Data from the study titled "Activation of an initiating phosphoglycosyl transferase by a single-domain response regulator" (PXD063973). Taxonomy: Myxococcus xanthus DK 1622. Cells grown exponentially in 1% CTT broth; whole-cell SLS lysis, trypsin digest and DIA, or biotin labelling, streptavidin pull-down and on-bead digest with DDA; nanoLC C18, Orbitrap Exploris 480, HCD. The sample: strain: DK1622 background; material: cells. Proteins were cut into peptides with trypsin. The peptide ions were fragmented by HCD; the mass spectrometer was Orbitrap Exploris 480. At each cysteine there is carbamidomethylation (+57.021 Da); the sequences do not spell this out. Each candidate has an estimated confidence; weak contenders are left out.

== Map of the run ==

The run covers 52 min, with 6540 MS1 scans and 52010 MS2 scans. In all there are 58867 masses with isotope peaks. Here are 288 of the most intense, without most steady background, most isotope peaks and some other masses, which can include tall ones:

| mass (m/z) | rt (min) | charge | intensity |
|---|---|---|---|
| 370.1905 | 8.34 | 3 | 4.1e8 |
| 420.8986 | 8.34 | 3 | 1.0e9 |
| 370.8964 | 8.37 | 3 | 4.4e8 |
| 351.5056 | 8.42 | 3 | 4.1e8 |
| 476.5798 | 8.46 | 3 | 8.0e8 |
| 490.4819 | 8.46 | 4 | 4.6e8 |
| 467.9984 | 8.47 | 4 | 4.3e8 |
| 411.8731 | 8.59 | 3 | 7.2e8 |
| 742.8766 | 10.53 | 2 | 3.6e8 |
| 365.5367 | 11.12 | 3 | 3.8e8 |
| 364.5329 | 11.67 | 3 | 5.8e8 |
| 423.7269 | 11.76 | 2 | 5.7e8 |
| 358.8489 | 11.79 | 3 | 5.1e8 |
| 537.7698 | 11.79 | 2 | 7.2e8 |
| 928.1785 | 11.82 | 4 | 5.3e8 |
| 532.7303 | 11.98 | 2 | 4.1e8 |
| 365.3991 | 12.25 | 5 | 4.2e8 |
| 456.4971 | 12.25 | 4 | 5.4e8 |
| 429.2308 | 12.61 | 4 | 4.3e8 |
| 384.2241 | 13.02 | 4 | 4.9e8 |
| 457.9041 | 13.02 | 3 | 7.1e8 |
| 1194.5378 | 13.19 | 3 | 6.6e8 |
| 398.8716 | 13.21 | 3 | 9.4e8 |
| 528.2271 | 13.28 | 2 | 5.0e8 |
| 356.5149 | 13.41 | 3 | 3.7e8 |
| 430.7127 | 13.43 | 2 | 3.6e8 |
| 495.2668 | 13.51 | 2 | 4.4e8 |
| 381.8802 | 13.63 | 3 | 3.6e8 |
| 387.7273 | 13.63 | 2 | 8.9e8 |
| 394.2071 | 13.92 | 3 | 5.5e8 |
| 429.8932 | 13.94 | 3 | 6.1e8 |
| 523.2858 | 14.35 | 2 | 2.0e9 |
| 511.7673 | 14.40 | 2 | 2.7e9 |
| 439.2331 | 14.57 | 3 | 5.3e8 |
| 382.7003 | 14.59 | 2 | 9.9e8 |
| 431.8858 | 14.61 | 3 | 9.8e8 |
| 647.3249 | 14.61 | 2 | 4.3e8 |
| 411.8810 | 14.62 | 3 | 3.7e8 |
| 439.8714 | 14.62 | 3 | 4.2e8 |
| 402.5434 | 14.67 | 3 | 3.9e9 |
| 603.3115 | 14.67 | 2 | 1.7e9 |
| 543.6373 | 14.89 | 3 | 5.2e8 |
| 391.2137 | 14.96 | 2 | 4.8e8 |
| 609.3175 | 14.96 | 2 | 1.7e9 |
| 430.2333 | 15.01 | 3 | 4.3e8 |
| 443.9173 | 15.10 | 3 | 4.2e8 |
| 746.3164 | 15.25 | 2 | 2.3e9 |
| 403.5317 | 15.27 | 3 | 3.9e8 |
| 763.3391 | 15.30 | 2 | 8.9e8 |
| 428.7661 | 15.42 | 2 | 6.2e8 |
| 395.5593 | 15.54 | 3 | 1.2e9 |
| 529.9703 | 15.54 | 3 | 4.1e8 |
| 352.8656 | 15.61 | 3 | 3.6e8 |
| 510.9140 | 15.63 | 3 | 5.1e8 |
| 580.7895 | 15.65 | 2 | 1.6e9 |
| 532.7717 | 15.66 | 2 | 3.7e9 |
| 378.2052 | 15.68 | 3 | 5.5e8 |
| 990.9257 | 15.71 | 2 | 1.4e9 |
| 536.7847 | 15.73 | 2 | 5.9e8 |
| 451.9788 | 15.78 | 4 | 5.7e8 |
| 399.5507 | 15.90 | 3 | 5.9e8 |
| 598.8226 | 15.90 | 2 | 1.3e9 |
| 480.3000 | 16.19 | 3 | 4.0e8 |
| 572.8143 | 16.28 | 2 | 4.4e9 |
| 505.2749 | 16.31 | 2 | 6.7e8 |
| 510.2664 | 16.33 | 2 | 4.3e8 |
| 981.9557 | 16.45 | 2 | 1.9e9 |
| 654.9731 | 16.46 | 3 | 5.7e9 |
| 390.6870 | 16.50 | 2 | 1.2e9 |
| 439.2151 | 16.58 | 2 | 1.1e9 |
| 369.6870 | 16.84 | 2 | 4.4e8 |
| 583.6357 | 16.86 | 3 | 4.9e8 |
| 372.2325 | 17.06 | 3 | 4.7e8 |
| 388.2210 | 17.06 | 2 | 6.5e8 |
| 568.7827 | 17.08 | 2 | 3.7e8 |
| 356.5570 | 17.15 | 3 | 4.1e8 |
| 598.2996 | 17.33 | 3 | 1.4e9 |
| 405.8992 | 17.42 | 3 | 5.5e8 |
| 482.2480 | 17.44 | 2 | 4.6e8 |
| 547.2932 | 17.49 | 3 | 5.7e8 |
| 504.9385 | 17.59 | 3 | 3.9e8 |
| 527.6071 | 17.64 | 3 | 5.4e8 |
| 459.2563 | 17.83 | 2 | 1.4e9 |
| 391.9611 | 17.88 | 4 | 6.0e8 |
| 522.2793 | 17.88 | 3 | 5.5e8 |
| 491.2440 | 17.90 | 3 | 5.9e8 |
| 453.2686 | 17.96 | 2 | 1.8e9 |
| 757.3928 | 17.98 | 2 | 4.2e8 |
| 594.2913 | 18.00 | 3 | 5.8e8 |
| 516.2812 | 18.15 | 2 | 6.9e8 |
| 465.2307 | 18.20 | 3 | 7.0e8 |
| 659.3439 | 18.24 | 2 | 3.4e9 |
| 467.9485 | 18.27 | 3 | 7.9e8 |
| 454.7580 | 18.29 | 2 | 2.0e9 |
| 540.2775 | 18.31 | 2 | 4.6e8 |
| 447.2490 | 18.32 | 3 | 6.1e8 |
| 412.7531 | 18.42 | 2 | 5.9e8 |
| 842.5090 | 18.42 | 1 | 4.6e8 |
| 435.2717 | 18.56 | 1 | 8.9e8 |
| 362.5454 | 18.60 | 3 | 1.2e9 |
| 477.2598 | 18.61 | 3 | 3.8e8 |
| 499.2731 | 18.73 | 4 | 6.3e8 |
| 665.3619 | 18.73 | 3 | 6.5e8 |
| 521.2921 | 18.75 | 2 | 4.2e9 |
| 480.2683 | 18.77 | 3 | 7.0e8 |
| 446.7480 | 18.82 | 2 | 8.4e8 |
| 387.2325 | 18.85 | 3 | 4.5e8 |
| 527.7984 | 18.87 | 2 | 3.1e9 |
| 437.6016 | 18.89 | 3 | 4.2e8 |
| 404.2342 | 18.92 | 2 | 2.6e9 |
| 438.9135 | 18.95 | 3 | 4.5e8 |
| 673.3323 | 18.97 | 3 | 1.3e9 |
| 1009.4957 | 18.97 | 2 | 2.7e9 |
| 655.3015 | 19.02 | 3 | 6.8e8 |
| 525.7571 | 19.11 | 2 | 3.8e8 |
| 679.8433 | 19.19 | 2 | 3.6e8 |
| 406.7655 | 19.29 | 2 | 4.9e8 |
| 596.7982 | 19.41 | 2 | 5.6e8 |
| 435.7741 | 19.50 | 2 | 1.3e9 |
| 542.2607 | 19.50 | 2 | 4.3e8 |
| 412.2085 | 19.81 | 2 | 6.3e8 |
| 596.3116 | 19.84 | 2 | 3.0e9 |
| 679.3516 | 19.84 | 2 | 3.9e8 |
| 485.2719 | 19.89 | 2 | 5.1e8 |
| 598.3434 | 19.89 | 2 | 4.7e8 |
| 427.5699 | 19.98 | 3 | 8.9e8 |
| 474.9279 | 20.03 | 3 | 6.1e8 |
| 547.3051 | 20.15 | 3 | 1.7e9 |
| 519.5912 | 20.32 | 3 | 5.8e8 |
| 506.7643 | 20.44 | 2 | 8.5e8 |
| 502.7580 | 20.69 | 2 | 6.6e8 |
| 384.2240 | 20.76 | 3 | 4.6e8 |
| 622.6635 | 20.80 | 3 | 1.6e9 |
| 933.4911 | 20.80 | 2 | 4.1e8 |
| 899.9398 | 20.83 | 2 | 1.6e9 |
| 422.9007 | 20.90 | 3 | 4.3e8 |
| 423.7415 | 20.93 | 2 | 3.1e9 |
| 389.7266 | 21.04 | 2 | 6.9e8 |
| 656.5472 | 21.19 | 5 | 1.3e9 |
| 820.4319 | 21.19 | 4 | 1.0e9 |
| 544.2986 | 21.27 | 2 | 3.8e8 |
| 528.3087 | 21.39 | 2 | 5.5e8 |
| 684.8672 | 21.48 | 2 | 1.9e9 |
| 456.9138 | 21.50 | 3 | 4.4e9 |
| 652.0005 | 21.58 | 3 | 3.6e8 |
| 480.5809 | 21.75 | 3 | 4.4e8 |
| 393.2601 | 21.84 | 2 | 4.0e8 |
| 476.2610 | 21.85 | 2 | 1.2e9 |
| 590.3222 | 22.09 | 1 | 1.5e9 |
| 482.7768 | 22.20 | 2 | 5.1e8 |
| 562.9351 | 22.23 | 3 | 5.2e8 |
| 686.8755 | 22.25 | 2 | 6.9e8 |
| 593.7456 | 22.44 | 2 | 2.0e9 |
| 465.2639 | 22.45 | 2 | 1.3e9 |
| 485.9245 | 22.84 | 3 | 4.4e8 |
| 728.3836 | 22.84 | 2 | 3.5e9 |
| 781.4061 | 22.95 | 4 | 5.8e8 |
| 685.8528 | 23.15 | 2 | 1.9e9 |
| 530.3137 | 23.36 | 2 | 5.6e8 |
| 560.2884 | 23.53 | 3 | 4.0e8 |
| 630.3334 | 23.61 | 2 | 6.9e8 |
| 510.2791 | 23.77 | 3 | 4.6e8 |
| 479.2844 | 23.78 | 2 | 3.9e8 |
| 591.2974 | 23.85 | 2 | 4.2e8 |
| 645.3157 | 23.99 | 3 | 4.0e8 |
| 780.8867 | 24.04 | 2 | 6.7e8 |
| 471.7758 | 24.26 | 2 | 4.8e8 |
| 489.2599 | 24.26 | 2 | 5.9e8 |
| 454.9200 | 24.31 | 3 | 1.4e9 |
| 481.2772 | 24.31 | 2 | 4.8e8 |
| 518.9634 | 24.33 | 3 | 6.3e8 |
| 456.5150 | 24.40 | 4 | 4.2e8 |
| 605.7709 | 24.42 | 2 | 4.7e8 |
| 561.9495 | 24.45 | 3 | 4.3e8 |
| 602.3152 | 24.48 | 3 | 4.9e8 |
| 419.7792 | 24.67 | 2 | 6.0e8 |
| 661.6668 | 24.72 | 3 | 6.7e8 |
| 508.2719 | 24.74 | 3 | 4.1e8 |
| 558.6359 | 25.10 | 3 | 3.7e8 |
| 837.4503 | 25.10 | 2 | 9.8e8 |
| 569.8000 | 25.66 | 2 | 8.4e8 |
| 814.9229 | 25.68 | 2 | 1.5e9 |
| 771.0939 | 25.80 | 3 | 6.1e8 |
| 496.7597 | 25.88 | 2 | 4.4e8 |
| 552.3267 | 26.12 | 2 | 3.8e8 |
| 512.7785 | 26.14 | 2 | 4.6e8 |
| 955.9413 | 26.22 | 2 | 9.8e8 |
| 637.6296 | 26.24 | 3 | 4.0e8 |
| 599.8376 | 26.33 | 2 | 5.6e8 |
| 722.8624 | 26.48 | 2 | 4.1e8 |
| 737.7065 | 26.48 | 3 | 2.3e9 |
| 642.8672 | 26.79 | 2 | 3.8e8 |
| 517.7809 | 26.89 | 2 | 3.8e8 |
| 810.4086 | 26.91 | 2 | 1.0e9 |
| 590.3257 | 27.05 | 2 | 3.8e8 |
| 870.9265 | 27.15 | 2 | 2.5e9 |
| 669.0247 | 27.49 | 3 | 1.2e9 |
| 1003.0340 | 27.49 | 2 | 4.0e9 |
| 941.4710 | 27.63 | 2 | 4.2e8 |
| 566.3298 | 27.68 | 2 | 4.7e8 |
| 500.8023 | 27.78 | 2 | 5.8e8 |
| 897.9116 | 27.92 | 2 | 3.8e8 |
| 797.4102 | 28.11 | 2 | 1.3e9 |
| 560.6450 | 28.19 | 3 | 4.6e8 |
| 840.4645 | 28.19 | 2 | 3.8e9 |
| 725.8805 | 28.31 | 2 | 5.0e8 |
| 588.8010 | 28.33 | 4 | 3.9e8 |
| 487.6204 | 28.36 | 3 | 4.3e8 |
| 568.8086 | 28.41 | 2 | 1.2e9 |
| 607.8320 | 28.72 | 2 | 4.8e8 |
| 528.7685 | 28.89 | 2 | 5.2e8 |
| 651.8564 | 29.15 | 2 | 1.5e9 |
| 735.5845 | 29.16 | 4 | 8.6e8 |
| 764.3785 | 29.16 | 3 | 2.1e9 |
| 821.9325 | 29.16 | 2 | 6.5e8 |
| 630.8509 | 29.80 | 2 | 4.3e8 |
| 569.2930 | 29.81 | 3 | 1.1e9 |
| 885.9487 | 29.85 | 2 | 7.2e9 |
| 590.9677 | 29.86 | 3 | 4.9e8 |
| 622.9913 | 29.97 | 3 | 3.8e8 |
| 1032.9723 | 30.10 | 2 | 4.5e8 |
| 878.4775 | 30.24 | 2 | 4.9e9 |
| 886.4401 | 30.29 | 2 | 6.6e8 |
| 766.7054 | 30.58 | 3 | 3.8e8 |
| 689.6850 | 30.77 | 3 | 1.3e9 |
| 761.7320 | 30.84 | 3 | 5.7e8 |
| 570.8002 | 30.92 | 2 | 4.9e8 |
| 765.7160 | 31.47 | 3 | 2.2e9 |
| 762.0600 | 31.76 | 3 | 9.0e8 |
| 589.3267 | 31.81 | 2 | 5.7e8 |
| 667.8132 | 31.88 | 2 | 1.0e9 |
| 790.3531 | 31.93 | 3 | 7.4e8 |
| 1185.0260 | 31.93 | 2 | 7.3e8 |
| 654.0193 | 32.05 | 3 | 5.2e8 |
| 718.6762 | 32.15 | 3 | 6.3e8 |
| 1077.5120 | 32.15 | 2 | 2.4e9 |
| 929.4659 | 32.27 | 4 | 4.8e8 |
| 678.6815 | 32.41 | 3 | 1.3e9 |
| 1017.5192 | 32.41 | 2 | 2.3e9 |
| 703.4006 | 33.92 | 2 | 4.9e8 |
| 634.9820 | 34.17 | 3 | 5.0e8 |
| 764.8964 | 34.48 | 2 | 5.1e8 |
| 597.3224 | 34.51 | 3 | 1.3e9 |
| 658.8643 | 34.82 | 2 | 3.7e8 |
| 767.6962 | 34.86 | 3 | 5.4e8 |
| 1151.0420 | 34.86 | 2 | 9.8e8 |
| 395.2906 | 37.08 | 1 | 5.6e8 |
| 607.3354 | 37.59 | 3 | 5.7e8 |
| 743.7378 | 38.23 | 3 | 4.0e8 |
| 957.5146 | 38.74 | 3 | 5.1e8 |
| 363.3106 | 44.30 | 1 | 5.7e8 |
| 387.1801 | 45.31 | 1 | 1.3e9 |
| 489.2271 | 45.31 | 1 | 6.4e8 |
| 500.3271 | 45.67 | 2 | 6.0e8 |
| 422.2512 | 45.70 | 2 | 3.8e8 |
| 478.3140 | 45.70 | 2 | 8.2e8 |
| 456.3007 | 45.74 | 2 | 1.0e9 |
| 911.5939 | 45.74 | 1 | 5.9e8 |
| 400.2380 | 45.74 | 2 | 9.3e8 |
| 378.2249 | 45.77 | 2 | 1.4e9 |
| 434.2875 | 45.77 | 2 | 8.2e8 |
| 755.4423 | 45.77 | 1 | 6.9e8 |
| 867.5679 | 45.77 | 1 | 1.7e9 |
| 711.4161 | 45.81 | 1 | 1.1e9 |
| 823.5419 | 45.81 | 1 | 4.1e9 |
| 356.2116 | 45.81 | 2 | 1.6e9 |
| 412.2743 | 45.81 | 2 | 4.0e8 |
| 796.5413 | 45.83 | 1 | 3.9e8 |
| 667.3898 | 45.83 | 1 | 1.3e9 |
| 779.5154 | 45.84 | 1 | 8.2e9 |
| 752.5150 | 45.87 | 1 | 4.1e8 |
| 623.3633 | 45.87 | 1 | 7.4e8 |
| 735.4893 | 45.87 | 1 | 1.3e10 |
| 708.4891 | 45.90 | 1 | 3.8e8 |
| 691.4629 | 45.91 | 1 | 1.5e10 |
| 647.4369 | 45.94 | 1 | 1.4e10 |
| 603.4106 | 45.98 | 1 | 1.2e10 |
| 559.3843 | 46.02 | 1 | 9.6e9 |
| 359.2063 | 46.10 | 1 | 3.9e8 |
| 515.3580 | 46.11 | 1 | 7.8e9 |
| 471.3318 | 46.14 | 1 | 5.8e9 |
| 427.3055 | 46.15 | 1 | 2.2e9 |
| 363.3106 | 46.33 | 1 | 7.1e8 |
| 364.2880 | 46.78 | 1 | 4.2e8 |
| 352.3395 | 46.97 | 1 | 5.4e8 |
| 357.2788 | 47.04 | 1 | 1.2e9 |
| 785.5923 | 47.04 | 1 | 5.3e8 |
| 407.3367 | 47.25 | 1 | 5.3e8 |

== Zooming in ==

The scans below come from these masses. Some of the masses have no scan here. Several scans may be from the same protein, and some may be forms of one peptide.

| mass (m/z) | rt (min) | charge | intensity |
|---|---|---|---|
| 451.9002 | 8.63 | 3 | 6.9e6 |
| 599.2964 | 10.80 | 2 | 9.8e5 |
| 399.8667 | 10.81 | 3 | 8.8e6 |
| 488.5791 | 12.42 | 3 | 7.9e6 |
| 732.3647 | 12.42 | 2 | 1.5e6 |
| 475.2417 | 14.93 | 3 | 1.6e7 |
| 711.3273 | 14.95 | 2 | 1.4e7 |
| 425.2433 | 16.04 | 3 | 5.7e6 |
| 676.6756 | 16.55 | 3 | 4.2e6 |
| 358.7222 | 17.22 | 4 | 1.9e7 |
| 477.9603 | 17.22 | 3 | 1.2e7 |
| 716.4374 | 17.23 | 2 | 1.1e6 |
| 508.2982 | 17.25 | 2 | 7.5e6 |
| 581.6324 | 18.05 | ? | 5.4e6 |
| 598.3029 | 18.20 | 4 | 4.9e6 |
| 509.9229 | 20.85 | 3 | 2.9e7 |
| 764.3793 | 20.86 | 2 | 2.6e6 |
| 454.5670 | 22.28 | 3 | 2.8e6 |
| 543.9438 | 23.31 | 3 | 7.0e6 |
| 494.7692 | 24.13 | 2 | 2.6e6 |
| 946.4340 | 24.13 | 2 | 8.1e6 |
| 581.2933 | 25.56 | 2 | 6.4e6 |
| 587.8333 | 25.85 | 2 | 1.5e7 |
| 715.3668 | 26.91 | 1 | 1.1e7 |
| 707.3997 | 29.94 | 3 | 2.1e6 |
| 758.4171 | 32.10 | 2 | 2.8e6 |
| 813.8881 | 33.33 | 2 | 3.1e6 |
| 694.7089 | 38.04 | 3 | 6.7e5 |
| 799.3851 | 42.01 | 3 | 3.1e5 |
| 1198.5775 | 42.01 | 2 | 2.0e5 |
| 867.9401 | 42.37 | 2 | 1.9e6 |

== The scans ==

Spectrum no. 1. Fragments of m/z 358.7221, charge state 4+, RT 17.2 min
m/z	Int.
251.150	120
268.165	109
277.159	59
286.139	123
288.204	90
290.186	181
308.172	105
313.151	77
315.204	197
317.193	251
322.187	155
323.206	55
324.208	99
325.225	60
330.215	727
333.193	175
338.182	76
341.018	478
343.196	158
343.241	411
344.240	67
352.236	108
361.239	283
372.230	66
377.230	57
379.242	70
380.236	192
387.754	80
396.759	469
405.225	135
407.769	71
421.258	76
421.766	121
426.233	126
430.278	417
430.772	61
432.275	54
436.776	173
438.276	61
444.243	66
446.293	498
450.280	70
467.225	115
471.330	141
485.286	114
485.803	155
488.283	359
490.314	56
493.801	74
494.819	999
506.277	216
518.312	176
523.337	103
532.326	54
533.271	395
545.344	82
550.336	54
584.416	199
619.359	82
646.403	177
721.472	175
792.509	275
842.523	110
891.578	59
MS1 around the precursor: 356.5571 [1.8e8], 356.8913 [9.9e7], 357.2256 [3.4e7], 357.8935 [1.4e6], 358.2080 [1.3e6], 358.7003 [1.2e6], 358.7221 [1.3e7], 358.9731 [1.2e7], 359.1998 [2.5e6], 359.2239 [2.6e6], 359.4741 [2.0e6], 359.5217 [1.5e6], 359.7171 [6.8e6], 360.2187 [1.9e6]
Candidates:
* TGALTPVAHLKPVK	very strong
Protein: DNA ligase (ligA, Q1D0P7)
Explained peaks: 471.330 y4; 584.416 y5; 721.472 y6; 361.239 y6^2; 792.509 y7; 396.759 y7^2; 891.578 y8; 446.293 y8^2; 494.819 y9^2; 330.215 y9^3; 545.344 y10^2; 343.196 b4; 444.243 b5; 325.225 y3-18; 426.233 b5-18; 315.204 a4; 251.150 int HL; 268.165 int PVA; 308.172 int VAH; 322.187 int AHL; 405.225 int PVAH; 421.258 int VAHL; 450.280 int AHLK; 518.312 int PVAHL; 646.403 int PVAHLK

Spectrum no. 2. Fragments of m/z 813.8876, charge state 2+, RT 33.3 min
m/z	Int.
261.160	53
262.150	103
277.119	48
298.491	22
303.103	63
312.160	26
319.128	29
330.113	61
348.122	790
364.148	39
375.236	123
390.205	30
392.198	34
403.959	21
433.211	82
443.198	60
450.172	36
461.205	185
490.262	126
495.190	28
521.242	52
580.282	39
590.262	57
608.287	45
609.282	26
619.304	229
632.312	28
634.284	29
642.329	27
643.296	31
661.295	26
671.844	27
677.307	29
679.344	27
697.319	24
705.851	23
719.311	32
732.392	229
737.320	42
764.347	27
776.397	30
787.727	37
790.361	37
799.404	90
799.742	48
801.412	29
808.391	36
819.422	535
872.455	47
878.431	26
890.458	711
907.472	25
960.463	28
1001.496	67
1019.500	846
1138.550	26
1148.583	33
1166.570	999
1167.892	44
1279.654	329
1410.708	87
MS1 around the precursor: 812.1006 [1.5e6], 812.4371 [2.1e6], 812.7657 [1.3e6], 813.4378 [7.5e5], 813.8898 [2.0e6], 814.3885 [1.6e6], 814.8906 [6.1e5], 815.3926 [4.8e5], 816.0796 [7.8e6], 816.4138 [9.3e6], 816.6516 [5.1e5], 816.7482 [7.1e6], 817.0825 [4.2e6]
Candidates:
* SEMLFEASLEDISR	very strong
Protein: DNA ligase (ligA, Q1D0P7)
Explained peaks: 262.150 y2; 375.236 y3; 490.262 y4; 619.304 y5; 732.392 y6; 819.422 y7; 890.458 y8; 1019.500 y9; 1166.570 y10; 1279.654 y11; 705.851 y12^2; 348.122 b3; 461.205 b4; 737.320 b6; 801.412 y7-18; 872.455 y8-18; 1001.496 y9-18; 330.113 b3-18; 443.198 b4-18; 590.262 b5-18; 719.311 b6-18; 433.211 a4; 261.160 int LF; 277.119 int FE; 390.205 int LFE; 392.198 int MLF; 521.242 int EMLF

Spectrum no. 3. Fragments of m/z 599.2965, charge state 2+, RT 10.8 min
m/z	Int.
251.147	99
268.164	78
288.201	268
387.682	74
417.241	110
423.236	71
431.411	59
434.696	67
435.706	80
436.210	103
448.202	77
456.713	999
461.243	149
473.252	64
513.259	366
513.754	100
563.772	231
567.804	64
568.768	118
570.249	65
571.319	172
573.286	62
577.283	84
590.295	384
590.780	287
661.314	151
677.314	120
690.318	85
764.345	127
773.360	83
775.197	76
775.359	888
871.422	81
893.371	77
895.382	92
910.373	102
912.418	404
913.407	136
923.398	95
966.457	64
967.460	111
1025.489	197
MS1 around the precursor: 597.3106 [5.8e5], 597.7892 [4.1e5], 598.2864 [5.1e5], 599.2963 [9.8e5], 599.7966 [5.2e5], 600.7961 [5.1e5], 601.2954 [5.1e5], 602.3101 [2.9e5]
Candidates:
* ATLHNEDELR	very strong
Protein: DNA ligase (ligA, Q1D0P7)
Explained peaks: 288.201 y2; 417.241 y3; 661.314 y5; 775.359 y6; 912.418 y7; 456.713 y7^2; 1025.489 y8; 513.259 y8^2; 563.772 y9^2; 423.236 b4; 910.373 b8; 895.382 y7-17; 448.202 y7-17^2; 268.164 b3-18; 893.371 b8-17; 590.295 precursor-18^2; 590.780 precursor-17^2

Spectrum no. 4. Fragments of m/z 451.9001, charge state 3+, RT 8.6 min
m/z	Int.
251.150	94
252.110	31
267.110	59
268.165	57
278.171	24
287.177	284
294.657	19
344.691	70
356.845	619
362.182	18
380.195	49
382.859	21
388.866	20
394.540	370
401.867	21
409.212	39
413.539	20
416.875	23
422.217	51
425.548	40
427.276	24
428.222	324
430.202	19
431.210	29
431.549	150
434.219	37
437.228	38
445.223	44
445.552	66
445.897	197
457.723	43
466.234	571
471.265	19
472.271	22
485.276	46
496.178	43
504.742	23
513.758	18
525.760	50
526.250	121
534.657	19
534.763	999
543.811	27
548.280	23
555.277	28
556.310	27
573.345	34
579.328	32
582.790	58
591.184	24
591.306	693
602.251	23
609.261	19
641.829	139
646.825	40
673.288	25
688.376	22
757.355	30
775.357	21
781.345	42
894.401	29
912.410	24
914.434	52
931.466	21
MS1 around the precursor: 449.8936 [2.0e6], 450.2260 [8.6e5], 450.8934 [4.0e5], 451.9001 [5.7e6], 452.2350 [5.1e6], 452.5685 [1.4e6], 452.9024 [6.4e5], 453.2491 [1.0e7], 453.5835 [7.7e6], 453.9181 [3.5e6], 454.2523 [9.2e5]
Compared with scan 3, the neutral mass is about 156.10 Da heavier. Shifted by that mass, divided by the ion's charge: scan 3's y3 to 573.345 (y4 here), y6 to 931.466 (y7 here), y7^2 to 534.763 (y8^2 here), y8^2 to 591.306 (y9^2 here), y9^2 to 641.829 (y10^2 here).
Candidates:
* ATLHNEDELRR	very strong
Protein: DNA ligase (ligA, Q1D0P7)
Explained peaks: 573.345 y4; 287.177 y4^2; 688.376 y5; 344.691 y5^2; 409.212 y6^2; 931.466 y7; 466.234 y7^2; 534.763 y8^2; 356.845 y8^3; 591.306 y9^2; 394.540 y9^3; 641.829 y10^2; 428.222 y10^3; 781.345 b7; 427.276 y3-17; 278.171 y4-18^2; 914.434 y7-17; 457.723 y7-17^2; 525.760 y8-18^2; 526.250 y8-17^2; 582.790 y9-17^2; 268.165 b3-18; 445.897 precursor-18^3; 251.150 int LH; 252.110 int HN; 496.178 int HNED

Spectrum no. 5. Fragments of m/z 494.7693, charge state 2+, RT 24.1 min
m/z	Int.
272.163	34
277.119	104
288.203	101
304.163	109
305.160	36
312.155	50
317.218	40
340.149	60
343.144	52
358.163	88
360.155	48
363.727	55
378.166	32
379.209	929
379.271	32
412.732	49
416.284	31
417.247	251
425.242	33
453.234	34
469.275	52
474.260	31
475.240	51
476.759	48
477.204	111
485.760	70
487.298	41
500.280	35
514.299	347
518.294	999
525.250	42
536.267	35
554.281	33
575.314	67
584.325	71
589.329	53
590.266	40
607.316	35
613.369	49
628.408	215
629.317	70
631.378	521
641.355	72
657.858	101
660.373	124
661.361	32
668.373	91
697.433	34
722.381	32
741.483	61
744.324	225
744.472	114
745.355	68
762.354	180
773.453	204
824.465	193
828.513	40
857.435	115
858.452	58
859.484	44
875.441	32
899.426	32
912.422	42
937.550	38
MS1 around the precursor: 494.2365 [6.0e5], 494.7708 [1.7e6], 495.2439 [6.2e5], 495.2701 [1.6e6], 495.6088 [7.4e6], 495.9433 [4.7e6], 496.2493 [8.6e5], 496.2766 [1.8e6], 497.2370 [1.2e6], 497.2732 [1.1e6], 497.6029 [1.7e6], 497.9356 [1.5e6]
Candidates:
* EDLLTLER	very strong
Protein: DNA ligase (ligA, Q1D0P7)
Explained peaks: 304.163 y2; 417.247 y3; 518.294 y4; 631.378 y5; 744.472 y6; 859.484 y7; 358.163 b3; 500.280 y4-18; 613.369 y5-18; 363.727 y6-18^2; 340.149 b3-18; 453.234 b4-18; 554.281 b5-18; 485.760 precursor-18^2

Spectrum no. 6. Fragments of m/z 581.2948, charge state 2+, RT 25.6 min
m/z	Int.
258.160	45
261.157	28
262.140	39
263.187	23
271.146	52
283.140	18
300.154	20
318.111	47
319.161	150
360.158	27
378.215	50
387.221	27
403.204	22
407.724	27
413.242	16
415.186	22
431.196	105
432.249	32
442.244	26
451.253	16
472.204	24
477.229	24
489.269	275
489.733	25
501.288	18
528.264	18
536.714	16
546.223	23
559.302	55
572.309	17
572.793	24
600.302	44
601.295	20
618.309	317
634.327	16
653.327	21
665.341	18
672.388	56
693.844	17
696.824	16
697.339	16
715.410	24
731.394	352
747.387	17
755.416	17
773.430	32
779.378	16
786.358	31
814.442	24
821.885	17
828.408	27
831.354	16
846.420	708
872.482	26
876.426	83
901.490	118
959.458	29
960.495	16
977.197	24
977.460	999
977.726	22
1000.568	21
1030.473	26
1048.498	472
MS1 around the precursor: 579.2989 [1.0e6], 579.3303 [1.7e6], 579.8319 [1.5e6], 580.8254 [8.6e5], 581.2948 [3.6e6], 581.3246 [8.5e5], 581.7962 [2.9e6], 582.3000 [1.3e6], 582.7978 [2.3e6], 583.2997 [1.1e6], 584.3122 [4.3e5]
Candidates:
* LAMDIEGLGDK	very strong
Protein: DNA ligase (ligA, Q1D0P7)
Explained peaks: 262.140 y2; 319.161 y3; 432.249 y4; 489.269 y5; 618.309 y6; 731.394 y7; 846.420 y8; 977.460 y9; 1048.498 y10; 431.196 b4; 600.302 y6-18; 828.408 y8-18; 959.458 y9-18; 403.204 a4; 300.154 int IEG; 318.111 int AMD; 360.158 int MDI; 413.242 int IEGL

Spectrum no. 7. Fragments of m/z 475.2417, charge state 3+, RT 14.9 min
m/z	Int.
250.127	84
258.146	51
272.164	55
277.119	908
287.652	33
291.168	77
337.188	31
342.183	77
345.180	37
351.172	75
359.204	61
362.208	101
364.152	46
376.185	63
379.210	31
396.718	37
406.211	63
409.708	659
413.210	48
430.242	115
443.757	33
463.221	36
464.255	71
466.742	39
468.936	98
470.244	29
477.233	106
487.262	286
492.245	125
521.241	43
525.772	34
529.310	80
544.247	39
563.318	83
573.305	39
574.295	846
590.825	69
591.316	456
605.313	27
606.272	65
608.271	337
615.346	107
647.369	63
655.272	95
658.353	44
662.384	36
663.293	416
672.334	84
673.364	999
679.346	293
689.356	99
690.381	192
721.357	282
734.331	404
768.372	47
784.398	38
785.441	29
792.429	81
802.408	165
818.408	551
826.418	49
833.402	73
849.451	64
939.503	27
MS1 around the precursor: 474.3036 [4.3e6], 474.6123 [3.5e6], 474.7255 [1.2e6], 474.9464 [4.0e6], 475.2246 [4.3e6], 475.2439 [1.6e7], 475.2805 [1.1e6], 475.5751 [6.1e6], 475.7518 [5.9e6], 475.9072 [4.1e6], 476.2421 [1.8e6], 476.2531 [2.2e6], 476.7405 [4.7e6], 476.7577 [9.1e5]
Candidates:
* KTDFVVAGEDAGSK	very strong
Protein: DNA ligase (ligA, Q1D0P7)
Explained peaks: 291.168 y3; 362.208 y4; 477.233 y5; 606.272 y6; 663.293 y7; 734.331 y8; 833.402 y9; 466.742 y10^2; 345.180 b3; 492.245 b4; 591.316 b5; 690.381 b6; 573.305 b5-18; 574.295 b5-17; 287.652 b5-17^2; 673.364 b6-17; 337.188 b6-17^2; 464.255 a4; 563.318 a5; 364.152 int TDF; 463.221 int TDFV
Likely also present: MPISDMQK (2+), giving 342.183 b3; 406.211 y3; 521.241 y4; 544.247 b5; 608.271 y5; 721.357 y6; 818.408 y7

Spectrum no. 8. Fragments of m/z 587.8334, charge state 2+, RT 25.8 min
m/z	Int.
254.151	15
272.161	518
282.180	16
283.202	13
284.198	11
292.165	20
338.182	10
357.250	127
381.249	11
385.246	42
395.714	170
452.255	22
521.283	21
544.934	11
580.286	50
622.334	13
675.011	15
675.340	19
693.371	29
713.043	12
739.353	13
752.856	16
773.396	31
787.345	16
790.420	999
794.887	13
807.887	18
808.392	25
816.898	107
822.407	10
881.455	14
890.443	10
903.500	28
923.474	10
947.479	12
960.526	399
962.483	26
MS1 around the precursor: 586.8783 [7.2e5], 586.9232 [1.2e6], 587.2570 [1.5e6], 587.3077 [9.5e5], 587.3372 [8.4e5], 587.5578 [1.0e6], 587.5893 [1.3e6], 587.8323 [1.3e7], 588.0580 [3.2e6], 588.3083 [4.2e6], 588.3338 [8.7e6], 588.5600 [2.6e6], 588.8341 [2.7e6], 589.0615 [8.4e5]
Candidates:
* TLGLPINQYR	very strong
Protein: DNA ligase (ligA, Q1D0P7)
Explained peaks: 338.182 y2; 580.286 y4; 693.371 y5; 790.420 y6; 395.714 y6^2; 903.500 y7; 452.255 y7^2; 960.526 y8; 272.161 b3; 385.246 b4; 773.396 y6-17; 254.151 b3-18; 357.250 a4; 284.198 int LGL; 381.249 int LGLP

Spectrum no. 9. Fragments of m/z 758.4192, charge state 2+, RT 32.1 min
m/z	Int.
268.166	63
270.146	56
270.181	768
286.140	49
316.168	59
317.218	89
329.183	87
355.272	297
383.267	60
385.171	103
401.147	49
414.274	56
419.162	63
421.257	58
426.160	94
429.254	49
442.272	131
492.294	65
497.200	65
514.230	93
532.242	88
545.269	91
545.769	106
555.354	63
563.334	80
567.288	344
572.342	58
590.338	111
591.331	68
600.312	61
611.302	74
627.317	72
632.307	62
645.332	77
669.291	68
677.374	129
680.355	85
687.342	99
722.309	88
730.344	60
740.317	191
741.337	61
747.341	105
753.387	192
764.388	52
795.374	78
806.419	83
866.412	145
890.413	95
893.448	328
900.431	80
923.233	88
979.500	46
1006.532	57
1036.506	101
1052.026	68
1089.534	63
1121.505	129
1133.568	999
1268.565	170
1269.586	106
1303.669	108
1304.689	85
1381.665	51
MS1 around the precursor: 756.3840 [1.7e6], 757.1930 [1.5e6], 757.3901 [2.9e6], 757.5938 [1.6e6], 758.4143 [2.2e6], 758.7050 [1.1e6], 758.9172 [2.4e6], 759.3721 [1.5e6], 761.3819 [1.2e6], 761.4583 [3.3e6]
Candidates:
* LVGLPGIAYVCEPK	very strong
Protein: DNA ligase (ligA, Q1D0P7)
Explained peaks: 632.307 y5; 795.374 y6; 866.412 y7; 979.500 y8; 1036.506 y9; 1133.568 y10; 567.288 y10^2; 1303.669 y12; 270.181 b3; 383.267 b4; 355.272 a4; 268.166 int GLP

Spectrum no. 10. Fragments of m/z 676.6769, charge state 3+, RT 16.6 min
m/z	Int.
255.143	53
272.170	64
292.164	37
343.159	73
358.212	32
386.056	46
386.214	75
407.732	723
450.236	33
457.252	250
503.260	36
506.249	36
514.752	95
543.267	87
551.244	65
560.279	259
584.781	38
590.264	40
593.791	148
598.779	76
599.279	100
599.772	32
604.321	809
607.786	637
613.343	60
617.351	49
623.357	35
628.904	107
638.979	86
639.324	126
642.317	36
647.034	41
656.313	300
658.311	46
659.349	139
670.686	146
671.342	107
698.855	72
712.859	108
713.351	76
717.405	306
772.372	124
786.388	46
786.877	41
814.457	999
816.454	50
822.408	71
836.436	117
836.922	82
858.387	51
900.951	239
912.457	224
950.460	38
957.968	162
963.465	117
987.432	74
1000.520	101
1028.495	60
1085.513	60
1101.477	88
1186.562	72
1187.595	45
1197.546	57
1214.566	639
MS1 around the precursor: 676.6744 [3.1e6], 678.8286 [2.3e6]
Candidates:
* LNEKREEEGEPLFANPR	very strong
Protein: DNA ligase (ligA, Q1D0P7)
Explained peaks: 272.170 y2; 386.214 y3; 457.252 y4; 604.321 y5; 717.405 y6; 814.457 y7; 407.732 y7^2; 1000.520 y9; 772.372 y13^2; 836.436 y14^2; 900.951 y15^2; 957.968 y16^2; 638.979 y16^3; 450.236 b7^2; 1028.495 b8; 514.752 b8^2; 1085.513 b9; 543.267 b9^2; 1214.566 b10; 607.786 b10^2; 656.313 b11^2; 712.859 b12^2; 786.388 b13^2; 255.143 y2-17; 623.357 b5-18; 506.249 b8-17^2; 1197.546 b10-17; 598.779 b10-18^2; 599.279 b10-17^2; 358.212 int PLF

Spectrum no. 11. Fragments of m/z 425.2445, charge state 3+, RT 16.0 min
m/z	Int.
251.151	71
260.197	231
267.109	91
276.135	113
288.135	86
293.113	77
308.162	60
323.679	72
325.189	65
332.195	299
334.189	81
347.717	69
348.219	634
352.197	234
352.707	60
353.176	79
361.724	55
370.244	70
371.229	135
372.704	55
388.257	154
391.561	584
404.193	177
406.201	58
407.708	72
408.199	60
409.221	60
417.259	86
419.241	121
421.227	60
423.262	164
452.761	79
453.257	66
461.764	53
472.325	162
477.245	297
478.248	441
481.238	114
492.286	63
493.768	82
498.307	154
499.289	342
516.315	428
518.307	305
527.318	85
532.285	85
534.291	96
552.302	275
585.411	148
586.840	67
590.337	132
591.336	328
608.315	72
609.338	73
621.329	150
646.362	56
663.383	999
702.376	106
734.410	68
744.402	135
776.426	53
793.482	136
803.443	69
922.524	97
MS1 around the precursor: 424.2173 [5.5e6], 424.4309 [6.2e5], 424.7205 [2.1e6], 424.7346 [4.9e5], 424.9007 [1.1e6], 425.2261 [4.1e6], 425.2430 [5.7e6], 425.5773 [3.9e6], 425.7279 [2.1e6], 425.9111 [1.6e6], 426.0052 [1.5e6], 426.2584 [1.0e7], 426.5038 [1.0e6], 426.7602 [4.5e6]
Candidates:
* THIEKLEYLK	very strong
Protein: DNA ligase (ligA, Q1D0P7)
Explained peaks: 260.197 y2; 423.262 y3; 552.302 y4; 793.482 y6; 922.524 y7; 461.764 y7^2; 518.307 y8^2; 586.840 y9^2; 391.561 y9^3; 352.197 b3; 481.238 b4; 609.338 b5; 534.291 y4-18; 452.761 y7-18^2; 453.257 y7-17^2; 334.189 b3-18; 352.707 b6-18^2; 419.241 precursor-18^3; 371.229 int IEK

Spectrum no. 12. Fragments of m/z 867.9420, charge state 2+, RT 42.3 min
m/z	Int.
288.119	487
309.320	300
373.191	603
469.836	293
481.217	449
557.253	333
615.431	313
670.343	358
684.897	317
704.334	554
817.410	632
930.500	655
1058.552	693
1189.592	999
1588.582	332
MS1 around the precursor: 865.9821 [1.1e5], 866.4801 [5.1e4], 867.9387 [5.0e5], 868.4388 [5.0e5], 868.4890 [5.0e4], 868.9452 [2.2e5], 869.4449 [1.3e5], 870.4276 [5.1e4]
Candidates:
* ILDEQAFLQMLQTNA	strong
Protein: DNA ligase (ligA, Q1D0P7)
Explained peaks: 670.343 b6; 817.410 b7; 930.500 b8; 1058.552 b9; 1189.592 b10; 288.119 y3-17; 373.191 int LQM

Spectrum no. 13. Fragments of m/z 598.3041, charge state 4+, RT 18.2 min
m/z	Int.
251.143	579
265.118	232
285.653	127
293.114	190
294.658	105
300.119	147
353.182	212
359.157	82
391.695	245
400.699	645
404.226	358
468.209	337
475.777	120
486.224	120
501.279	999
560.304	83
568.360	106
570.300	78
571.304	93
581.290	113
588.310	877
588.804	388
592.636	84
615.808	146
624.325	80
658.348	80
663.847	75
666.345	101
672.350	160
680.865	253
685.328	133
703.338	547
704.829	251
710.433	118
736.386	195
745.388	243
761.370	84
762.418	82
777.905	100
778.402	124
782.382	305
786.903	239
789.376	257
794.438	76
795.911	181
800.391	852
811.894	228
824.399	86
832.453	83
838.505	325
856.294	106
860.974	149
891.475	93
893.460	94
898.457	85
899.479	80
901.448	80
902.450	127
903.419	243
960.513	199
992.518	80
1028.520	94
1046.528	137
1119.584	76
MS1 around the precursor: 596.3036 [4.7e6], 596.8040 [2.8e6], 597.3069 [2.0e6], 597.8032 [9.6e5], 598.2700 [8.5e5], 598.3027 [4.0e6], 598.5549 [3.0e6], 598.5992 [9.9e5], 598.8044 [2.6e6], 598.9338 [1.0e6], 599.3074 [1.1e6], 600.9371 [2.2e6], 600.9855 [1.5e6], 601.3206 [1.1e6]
Candidates:
* ELQDLEAKHPSLQTPDSPTQR	strong
Protein: DNA ligase (ligA, Q1D0P7)
Explained peaks: 404.226 y3; 501.279 y4; 251.143 y4^2; 588.310 y5; 294.658 y5^2; 703.338 y6; 800.391 y7; 400.699 y7^2; 486.224 b4; 745.388 b13^2; 795.911 b14^2; 570.300 y5-18; 285.653 y5-18^2; 685.328 y6-18; 782.382 y7-18; 391.695 y7-18^2; 353.182 b3-18; 468.209 b4-18; 1046.528 b9-18; 615.808 b11-18^2; 672.350 b12-18^2; 736.386 b13-18^2; 786.903 b14-18^2; 300.119 int PDS

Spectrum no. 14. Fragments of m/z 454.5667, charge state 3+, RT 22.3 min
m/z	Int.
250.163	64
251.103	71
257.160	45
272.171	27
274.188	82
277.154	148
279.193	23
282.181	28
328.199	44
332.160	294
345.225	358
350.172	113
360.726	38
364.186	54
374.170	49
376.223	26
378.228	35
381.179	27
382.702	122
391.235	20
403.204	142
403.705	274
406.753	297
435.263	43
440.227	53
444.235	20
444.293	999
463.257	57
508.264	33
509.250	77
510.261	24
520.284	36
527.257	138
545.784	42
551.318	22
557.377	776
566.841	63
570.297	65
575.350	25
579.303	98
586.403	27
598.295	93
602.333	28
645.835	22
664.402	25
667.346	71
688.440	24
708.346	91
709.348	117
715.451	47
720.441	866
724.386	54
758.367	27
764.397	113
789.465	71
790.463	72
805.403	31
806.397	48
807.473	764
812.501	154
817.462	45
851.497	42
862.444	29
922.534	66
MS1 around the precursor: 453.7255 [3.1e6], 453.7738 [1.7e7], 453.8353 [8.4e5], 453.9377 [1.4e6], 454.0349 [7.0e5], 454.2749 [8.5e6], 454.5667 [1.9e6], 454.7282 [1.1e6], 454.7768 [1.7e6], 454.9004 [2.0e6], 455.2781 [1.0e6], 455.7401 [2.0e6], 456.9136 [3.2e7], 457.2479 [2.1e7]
Candidates:
* RPADSAPFEFPK	strong
Protein: DNA ligase (ligA, Q1D0P7)
Explained peaks: 391.235 y3; 520.284 y4; 667.346 y5; 764.397 y6; 382.702 y6^2; 440.227 b4; 527.257 b5; 598.295 b6; 509.250 b5-18; 570.297 a6
Likely also present: VSYLVAVR (2+), giving 274.188 y2; 345.225 y3; 350.172 b3; 444.293 y4; 463.257 b4; 557.377 y5; 720.441 y6; 807.473 y7

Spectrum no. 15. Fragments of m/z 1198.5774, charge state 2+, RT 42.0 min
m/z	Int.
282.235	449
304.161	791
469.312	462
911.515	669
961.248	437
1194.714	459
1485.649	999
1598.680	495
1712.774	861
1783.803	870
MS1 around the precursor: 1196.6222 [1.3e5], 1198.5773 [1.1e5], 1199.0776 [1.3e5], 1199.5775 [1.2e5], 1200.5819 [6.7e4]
Candidates:
* APMISLANIFEDQGLTEFDER	weak
Protein: DNA ligase (ligA, Q1D0P7), if the peptide is right
Explained peaks: 304.161 y2; 1485.649 y12; 1712.774 y14; 1783.803 y15

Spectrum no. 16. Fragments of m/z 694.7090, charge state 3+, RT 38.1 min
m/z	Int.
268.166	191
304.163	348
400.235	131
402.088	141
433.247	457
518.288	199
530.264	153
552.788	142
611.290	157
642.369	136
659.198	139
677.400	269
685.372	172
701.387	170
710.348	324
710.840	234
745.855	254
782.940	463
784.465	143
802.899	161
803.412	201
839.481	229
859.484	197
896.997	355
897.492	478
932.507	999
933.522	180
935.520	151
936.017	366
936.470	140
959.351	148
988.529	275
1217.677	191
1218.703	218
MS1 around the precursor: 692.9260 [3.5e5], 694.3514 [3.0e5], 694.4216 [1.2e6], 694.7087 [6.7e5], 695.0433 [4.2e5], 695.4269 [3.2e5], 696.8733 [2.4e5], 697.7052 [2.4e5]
Relative to scan 5, this peptide measures about 1093.58 Da heavier. Recurring here: scan 5's y2, y4 and y7.
Candidates:
* AFADLYALTKEDLLTLER	very strong
Protein: DNA ligase (ligA, Q1D0P7)
Explained peaks: 304.163 y2; 518.288 y4; 859.484 y7; 988.529 y8; 1217.677 y10; 782.940 y13^2; 839.481 y14^2; 896.997 y15^2; 932.507 y16^2; 897.492 y15^2 iso1

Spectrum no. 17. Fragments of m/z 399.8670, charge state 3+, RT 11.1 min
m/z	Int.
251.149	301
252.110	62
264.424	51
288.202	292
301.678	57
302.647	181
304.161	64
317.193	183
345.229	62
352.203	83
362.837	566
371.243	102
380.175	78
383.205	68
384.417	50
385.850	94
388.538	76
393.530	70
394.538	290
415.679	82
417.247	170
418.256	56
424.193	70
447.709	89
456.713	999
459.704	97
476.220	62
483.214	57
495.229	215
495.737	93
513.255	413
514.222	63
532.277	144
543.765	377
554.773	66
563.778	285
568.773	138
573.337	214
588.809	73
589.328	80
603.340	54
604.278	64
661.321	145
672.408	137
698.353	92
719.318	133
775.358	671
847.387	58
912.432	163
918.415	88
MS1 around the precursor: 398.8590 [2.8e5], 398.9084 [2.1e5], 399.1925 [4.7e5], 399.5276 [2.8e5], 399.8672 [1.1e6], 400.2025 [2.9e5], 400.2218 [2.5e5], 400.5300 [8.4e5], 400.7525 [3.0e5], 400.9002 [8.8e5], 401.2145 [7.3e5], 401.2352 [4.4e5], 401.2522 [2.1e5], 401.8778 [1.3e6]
Same neutral mass as scan 3, at another charge and at about the same time. Recurring here: scan 3's y2, y3, y5, y6, y7, y7^2, y8^2 and y9^2.
Candidates:
* ATLHNEDELR	very strong
Protein: DNA ligase (ligA, Q1D0P7)
Explained peaks: 288.202 y2; 417.247 y3; 532.277 y4; 661.321 y5; 775.358 y6; 912.432 y7; 456.713 y7^2; 513.255 y8^2; 563.778 y9^2; 447.709 y7-18^2; 554.773 y9-18^2; 251.149 int LH; 252.110 int HN

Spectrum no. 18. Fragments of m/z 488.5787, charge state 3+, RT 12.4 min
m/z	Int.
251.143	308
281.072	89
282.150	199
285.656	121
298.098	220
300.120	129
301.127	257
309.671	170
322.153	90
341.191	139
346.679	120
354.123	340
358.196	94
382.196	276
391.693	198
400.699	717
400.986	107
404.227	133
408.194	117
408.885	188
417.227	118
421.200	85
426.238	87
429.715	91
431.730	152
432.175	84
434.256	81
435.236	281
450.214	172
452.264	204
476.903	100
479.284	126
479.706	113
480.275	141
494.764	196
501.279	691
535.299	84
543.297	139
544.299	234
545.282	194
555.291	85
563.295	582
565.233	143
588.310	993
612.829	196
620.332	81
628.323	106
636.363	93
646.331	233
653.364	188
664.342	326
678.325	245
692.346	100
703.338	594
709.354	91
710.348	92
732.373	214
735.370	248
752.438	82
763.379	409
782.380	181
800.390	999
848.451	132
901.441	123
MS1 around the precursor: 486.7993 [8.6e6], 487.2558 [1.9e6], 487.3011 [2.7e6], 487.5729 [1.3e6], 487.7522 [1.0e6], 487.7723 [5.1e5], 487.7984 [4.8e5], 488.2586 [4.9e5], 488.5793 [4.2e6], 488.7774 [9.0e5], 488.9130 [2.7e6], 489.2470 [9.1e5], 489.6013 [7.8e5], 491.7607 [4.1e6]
Compared with scan 13, this peptide measures about 926.47 Da lighter. The peaks in common include scan 13's y3, y4, y4^2, y5, y6, y7 and y7^2. Moved by the same mass, divided by the ion's charge: scan 13's b13^2 to 282.150 (b5^2 here).
Candidates:
* HPSLQTPDSPTQR	very strong
Protein: DNA ligase (ligA, Q1D0P7)
Explained peaks: 404.227 y3; 501.279 y4; 251.143 y4^2; 588.310 y5; 703.338 y6; 800.390 y7; 400.699 y7^2; 901.441 y8; 322.153 b3; 435.236 b4; 563.295 b5; 282.150 b5^2; 664.342 b6; 285.656 y5-18^2; 782.380 y7-18; 391.693 y7-18^2; 417.227 b4-18; 545.282 b5-18; 646.331 b6-18; 535.299 a5; 300.120 int PDS; 426.238 int PSLQ

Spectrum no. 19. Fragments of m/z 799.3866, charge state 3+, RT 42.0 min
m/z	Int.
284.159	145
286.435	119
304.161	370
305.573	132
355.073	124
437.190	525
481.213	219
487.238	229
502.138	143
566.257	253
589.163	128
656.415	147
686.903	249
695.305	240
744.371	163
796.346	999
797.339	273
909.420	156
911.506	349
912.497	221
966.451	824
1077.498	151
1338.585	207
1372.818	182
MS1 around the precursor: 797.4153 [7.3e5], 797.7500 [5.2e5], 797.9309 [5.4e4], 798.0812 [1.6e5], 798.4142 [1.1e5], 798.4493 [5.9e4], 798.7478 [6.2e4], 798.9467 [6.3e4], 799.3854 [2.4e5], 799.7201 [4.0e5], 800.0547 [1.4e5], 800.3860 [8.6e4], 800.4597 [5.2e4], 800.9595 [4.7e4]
Candidates:
* APMISLANIFEDQGLTEFDER	strong
Protein: DNA ligase (ligA, Q1D0P7)
Explained peaks: 304.161 y2; 566.257 y4; 695.305 y5; 796.346 y6; 909.420 y7; 966.451 y8; 1338.585 y11; 911.506 b9; 1077.498 y9-17

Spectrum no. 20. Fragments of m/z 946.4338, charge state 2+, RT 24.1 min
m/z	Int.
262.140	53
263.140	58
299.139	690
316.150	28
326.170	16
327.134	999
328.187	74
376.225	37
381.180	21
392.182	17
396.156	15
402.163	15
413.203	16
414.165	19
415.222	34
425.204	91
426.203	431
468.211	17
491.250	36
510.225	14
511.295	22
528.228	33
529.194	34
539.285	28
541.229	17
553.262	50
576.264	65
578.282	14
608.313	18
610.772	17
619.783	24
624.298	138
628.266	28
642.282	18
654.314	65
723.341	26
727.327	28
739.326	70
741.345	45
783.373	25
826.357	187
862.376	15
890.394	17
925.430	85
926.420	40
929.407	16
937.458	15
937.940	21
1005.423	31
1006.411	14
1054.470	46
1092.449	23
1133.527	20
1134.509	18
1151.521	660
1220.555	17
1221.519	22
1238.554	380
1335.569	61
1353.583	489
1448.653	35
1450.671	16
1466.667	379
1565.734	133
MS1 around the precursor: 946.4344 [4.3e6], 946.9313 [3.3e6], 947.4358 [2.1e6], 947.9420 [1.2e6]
Candidates:
* YYVLDSPEVSDAQYDK	very strong
Protein: DNA ligase (ligA, Q1D0P7)
Explained peaks: 262.140 y2; 425.204 y3; 553.262 y4; 624.298 y5; 739.326 y6; 826.357 y7; 925.430 y8; 1054.470 y9; 1151.521 y10; 576.264 y10^2; 1238.554 y11; 619.783 y11^2; 1353.583 y12; 1466.667 y13; 1565.734 y14; 783.373 y14^2; 327.134 b2; 426.203 b3; 539.285 b4; 654.314 b5; 741.345 b6; 1220.555 y11-18; 1221.519 y11-17; 610.772 y11-18^2; 1335.569 y12-18; 1448.653 y13-18; 723.341 b6-18; 299.139 a2; 511.295 a4; 263.140 int YV; 316.150 int LDS; 326.170 int PEV; 328.187 int VLD; 376.225 int YVL; 402.163 int SDAQ; 413.203 int LDSP; 415.222 int VLDS; 491.250 int YVLD; 528.228 int PEVSD

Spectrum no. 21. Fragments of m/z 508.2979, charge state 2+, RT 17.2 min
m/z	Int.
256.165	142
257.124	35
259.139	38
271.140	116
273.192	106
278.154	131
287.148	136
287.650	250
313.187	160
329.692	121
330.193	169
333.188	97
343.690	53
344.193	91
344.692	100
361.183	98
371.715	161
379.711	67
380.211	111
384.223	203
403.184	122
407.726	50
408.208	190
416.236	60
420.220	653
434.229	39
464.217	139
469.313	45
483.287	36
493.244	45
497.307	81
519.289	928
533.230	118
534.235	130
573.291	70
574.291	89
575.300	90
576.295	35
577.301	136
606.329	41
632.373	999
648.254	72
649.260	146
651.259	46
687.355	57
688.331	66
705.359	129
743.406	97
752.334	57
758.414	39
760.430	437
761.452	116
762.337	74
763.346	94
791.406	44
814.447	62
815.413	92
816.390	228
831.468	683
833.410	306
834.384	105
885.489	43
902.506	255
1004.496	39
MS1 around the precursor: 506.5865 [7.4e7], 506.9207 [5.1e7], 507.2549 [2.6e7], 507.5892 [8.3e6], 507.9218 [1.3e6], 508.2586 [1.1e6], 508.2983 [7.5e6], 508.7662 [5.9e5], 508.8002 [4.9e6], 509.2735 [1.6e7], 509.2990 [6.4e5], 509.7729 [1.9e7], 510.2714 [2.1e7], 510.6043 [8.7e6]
Candidates:
* LAAQLVSTGR	very strong
Protein: DNA ligase (ligA, Q1D0P7)
Explained peaks: 333.188 y3; 420.220 y4; 519.289 y5; 632.373 y6; 760.430 y7; 831.468 y8; 416.236 y8^2; 902.506 y9; 256.165 b3; 384.223 b4; 497.307 b5; 743.406 y7-17; 371.715 y7-18^2; 814.447 y8-17; 407.726 y8-17^2; 469.313 a5; 271.140 int AAQ
Likely also present: AIQQLGEMK (2+), giving 278.154 y2; 313.187 b3; 464.217 y4; 577.301 y5; 705.359 y6

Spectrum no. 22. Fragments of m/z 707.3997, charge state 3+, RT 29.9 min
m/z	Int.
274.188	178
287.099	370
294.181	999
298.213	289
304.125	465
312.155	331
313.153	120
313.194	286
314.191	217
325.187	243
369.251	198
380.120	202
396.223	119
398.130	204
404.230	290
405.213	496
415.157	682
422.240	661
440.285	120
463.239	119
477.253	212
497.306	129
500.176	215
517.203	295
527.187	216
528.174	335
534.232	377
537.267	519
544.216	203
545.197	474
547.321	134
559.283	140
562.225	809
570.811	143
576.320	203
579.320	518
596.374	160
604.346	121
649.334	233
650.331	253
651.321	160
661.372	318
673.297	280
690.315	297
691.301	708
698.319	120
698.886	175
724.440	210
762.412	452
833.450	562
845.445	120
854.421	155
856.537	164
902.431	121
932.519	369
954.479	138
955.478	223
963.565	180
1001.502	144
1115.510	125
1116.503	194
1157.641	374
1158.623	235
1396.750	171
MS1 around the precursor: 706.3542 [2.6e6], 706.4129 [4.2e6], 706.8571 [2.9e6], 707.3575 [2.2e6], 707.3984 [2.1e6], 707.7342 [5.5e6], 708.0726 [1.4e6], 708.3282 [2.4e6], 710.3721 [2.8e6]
Candidates:
* ALLAAGVQPAAPQVATGGPFVGK	very strong
Protein: DNA ligase (ligA, Q1D0P7)
Explained peaks: 547.321 y5; 604.346 y6; 661.372 y7; 762.412 y8; 833.450 y9; 932.519 y10; 1157.641 y12; 579.320 y12^2; 1396.750 y15; 698.886 y15^2; 298.213 b3; 369.251 b4; 440.285 b5; 497.306 b6; 596.374 b7; 724.440 b8; 963.565 b11; 570.811 y12-17^2; 313.153 int TGGP; 325.187 int VQP; 396.223 int VQPA

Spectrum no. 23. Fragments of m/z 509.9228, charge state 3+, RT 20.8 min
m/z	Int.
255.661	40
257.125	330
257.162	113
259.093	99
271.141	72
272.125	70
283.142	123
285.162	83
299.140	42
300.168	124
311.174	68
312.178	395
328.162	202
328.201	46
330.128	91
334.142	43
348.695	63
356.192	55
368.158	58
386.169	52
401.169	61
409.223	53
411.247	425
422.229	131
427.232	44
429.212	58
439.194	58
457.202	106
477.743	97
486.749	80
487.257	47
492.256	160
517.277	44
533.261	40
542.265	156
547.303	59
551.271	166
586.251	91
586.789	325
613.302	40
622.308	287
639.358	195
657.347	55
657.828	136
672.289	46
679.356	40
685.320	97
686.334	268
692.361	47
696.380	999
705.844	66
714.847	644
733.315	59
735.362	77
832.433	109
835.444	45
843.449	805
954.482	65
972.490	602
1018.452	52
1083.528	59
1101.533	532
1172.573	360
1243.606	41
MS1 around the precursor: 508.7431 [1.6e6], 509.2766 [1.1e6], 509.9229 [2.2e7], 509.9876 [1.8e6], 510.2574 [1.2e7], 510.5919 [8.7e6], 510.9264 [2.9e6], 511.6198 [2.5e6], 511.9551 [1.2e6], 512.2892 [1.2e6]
Candidates:
* VGGAAAEEFGEVVHR	very strong
Protein: DNA ligase (ligA, Q1D0P7)
Explained peaks: 312.178 y2; 411.247 y3; 255.661 y4^2; 639.358 y5; 696.380 y6; 348.695 y6^2; 843.449 y7; 422.229 y7^2; 972.490 y8; 486.749 y8^2; 1101.533 y9; 551.271 y9^2; 1172.573 y10; 586.789 y10^2; 1243.606 y11; 622.308 y11^2; 657.828 y12^2; 686.334 y13^2; 714.847 y14^2; 356.192 b5; 427.232 b6; 685.320 b8; 1018.452 b11; 311.174 y5-18^2; 679.356 y6-17; 954.482 y8-18; 477.743 y8-18^2; 1083.528 y9-18; 542.265 y9-18^2; 613.302 y11-18^2; 705.844 y14-18^2; 409.223 b6-18; 257.125 int GGAA; 259.093 int EE; 271.141 int GAAA; 272.125 int AAE; 330.128 int AEE; 334.142 int EFG; 401.169 int AAEE

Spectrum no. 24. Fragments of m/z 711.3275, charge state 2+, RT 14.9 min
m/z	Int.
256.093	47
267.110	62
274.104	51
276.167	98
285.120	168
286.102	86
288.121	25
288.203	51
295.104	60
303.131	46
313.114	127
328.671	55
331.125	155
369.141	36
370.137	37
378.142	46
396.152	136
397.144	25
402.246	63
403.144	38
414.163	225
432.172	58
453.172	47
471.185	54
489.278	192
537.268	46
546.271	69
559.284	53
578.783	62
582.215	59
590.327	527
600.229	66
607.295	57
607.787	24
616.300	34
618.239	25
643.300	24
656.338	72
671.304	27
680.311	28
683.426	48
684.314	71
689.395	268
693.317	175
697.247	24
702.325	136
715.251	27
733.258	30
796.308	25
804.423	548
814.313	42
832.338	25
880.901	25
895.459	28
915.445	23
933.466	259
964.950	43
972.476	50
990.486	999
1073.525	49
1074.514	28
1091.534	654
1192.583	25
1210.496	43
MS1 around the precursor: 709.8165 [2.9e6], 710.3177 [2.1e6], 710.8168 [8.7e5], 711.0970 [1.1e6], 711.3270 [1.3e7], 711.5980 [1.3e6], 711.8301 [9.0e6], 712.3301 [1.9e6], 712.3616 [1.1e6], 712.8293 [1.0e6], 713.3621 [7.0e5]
Candidates:
* GDGTTGEDVTSNLR	very strong
Protein: DNA ligase (ligA, Q1D0P7)
Explained peaks: 288.203 y2; 402.246 y3; 489.278 y4; 590.327 y5; 689.395 y6; 804.423 y7; 933.466 y8; 990.486 y9; 1091.534 y10; 546.271 y10^2; 1192.583 y11; 331.125 b4; 432.172 b5; 618.239 b7; 733.258 b8; 832.338 b9; 972.476 y9-18; 1073.525 y10-18; 1074.514 y10-17; 537.268 y10-18^2; 616.300 y12-18^2; 313.114 b4-18; 414.163 b5-18; 471.185 b6-18; 600.229 b7-18; 715.251 b8-18; 303.131 a4; 702.325 precursor-18^2; 256.093 int DGT-18; 274.104 int DGT; 288.121 int TGE; 403.144 int TGED

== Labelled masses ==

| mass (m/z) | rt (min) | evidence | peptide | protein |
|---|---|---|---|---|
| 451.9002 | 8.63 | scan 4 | ATLHNEDELRR | ligA |
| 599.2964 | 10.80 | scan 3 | ATLHNEDELR | ligA |
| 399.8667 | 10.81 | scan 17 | ATLHNEDELR | ligA |
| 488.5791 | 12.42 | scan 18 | HPSLQTPDSPTQR | ligA |
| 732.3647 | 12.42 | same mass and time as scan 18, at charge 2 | HPSLQTPDSPTQR | ligA |
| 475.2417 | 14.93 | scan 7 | KTDFVVAGEDAGSK | ligA |
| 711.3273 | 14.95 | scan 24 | GDGTTGEDVTSNLR | ligA |
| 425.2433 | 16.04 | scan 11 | THIEKLEYLK | ligA |
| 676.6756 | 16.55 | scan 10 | LNEKREEEGEPLFANPR | ligA |
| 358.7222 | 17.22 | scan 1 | TGALTPVAHLKPVK | ligA |
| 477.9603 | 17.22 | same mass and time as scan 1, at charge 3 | TGALTPVAHLKPVK | ligA |
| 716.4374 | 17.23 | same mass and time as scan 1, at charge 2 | TGALTPVAHLKPVK | ligA |
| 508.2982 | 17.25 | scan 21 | LAAQLVSTGR | ligA |
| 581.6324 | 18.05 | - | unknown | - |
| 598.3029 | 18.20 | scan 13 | ELQDLEAKHPSLQTPDSPTQR | ligA |
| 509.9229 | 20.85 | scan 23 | VGGAAAEEFGEVVHR | ligA |
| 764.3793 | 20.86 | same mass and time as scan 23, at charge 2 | VGGAAAEEFGEVVHR | ligA |
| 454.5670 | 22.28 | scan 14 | RPADSAPFEFPK | ligA |
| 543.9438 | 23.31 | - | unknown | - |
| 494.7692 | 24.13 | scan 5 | EDLLTLER | ligA |
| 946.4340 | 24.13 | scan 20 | YYVLDSPEVSDAQYDK | ligA |
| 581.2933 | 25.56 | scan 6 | LAMDIEGLGDK | ligA |
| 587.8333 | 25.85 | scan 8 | TLGLPINQYR | ligA |
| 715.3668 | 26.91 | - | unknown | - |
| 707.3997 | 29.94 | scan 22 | ALLAAGVQPAAPQVATGGPFVGK | ligA |
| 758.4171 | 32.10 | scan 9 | LVGLPGIAYVCEPK | ligA |
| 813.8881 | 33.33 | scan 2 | SEMLFEASLEDISR | ligA |
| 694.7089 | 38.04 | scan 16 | AFADLYALTKEDLLTLER | ligA |
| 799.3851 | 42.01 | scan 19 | APMISLANIFEDQGLTEFDER | ligA |
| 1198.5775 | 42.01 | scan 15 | APMISLANIFEDQGLTEFDER (uncertain) | ligA, if the peptide is right |
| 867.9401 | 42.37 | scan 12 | ILDEQAFLQMLQTNA | ligA |

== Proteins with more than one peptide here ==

- Scans 1, 2, 3, 4, 5, 6, 7, 8, 9, 10, 11, 12, 13, 14, 16, 17, 18, 19, 20, 21, 22, 23 and 24: 22 peptides of DNA ligase (ligA, Q1D0P7). These scans cover residues 25-40, 44-100, 104-117, 139-152, 189-205, 243-262, 338-351, 360-370, 399-410, 450-470, 473-490, 538-551, 578-600, 634-647 and 658-672 of its 672 residues. Scan 15 may belong here too.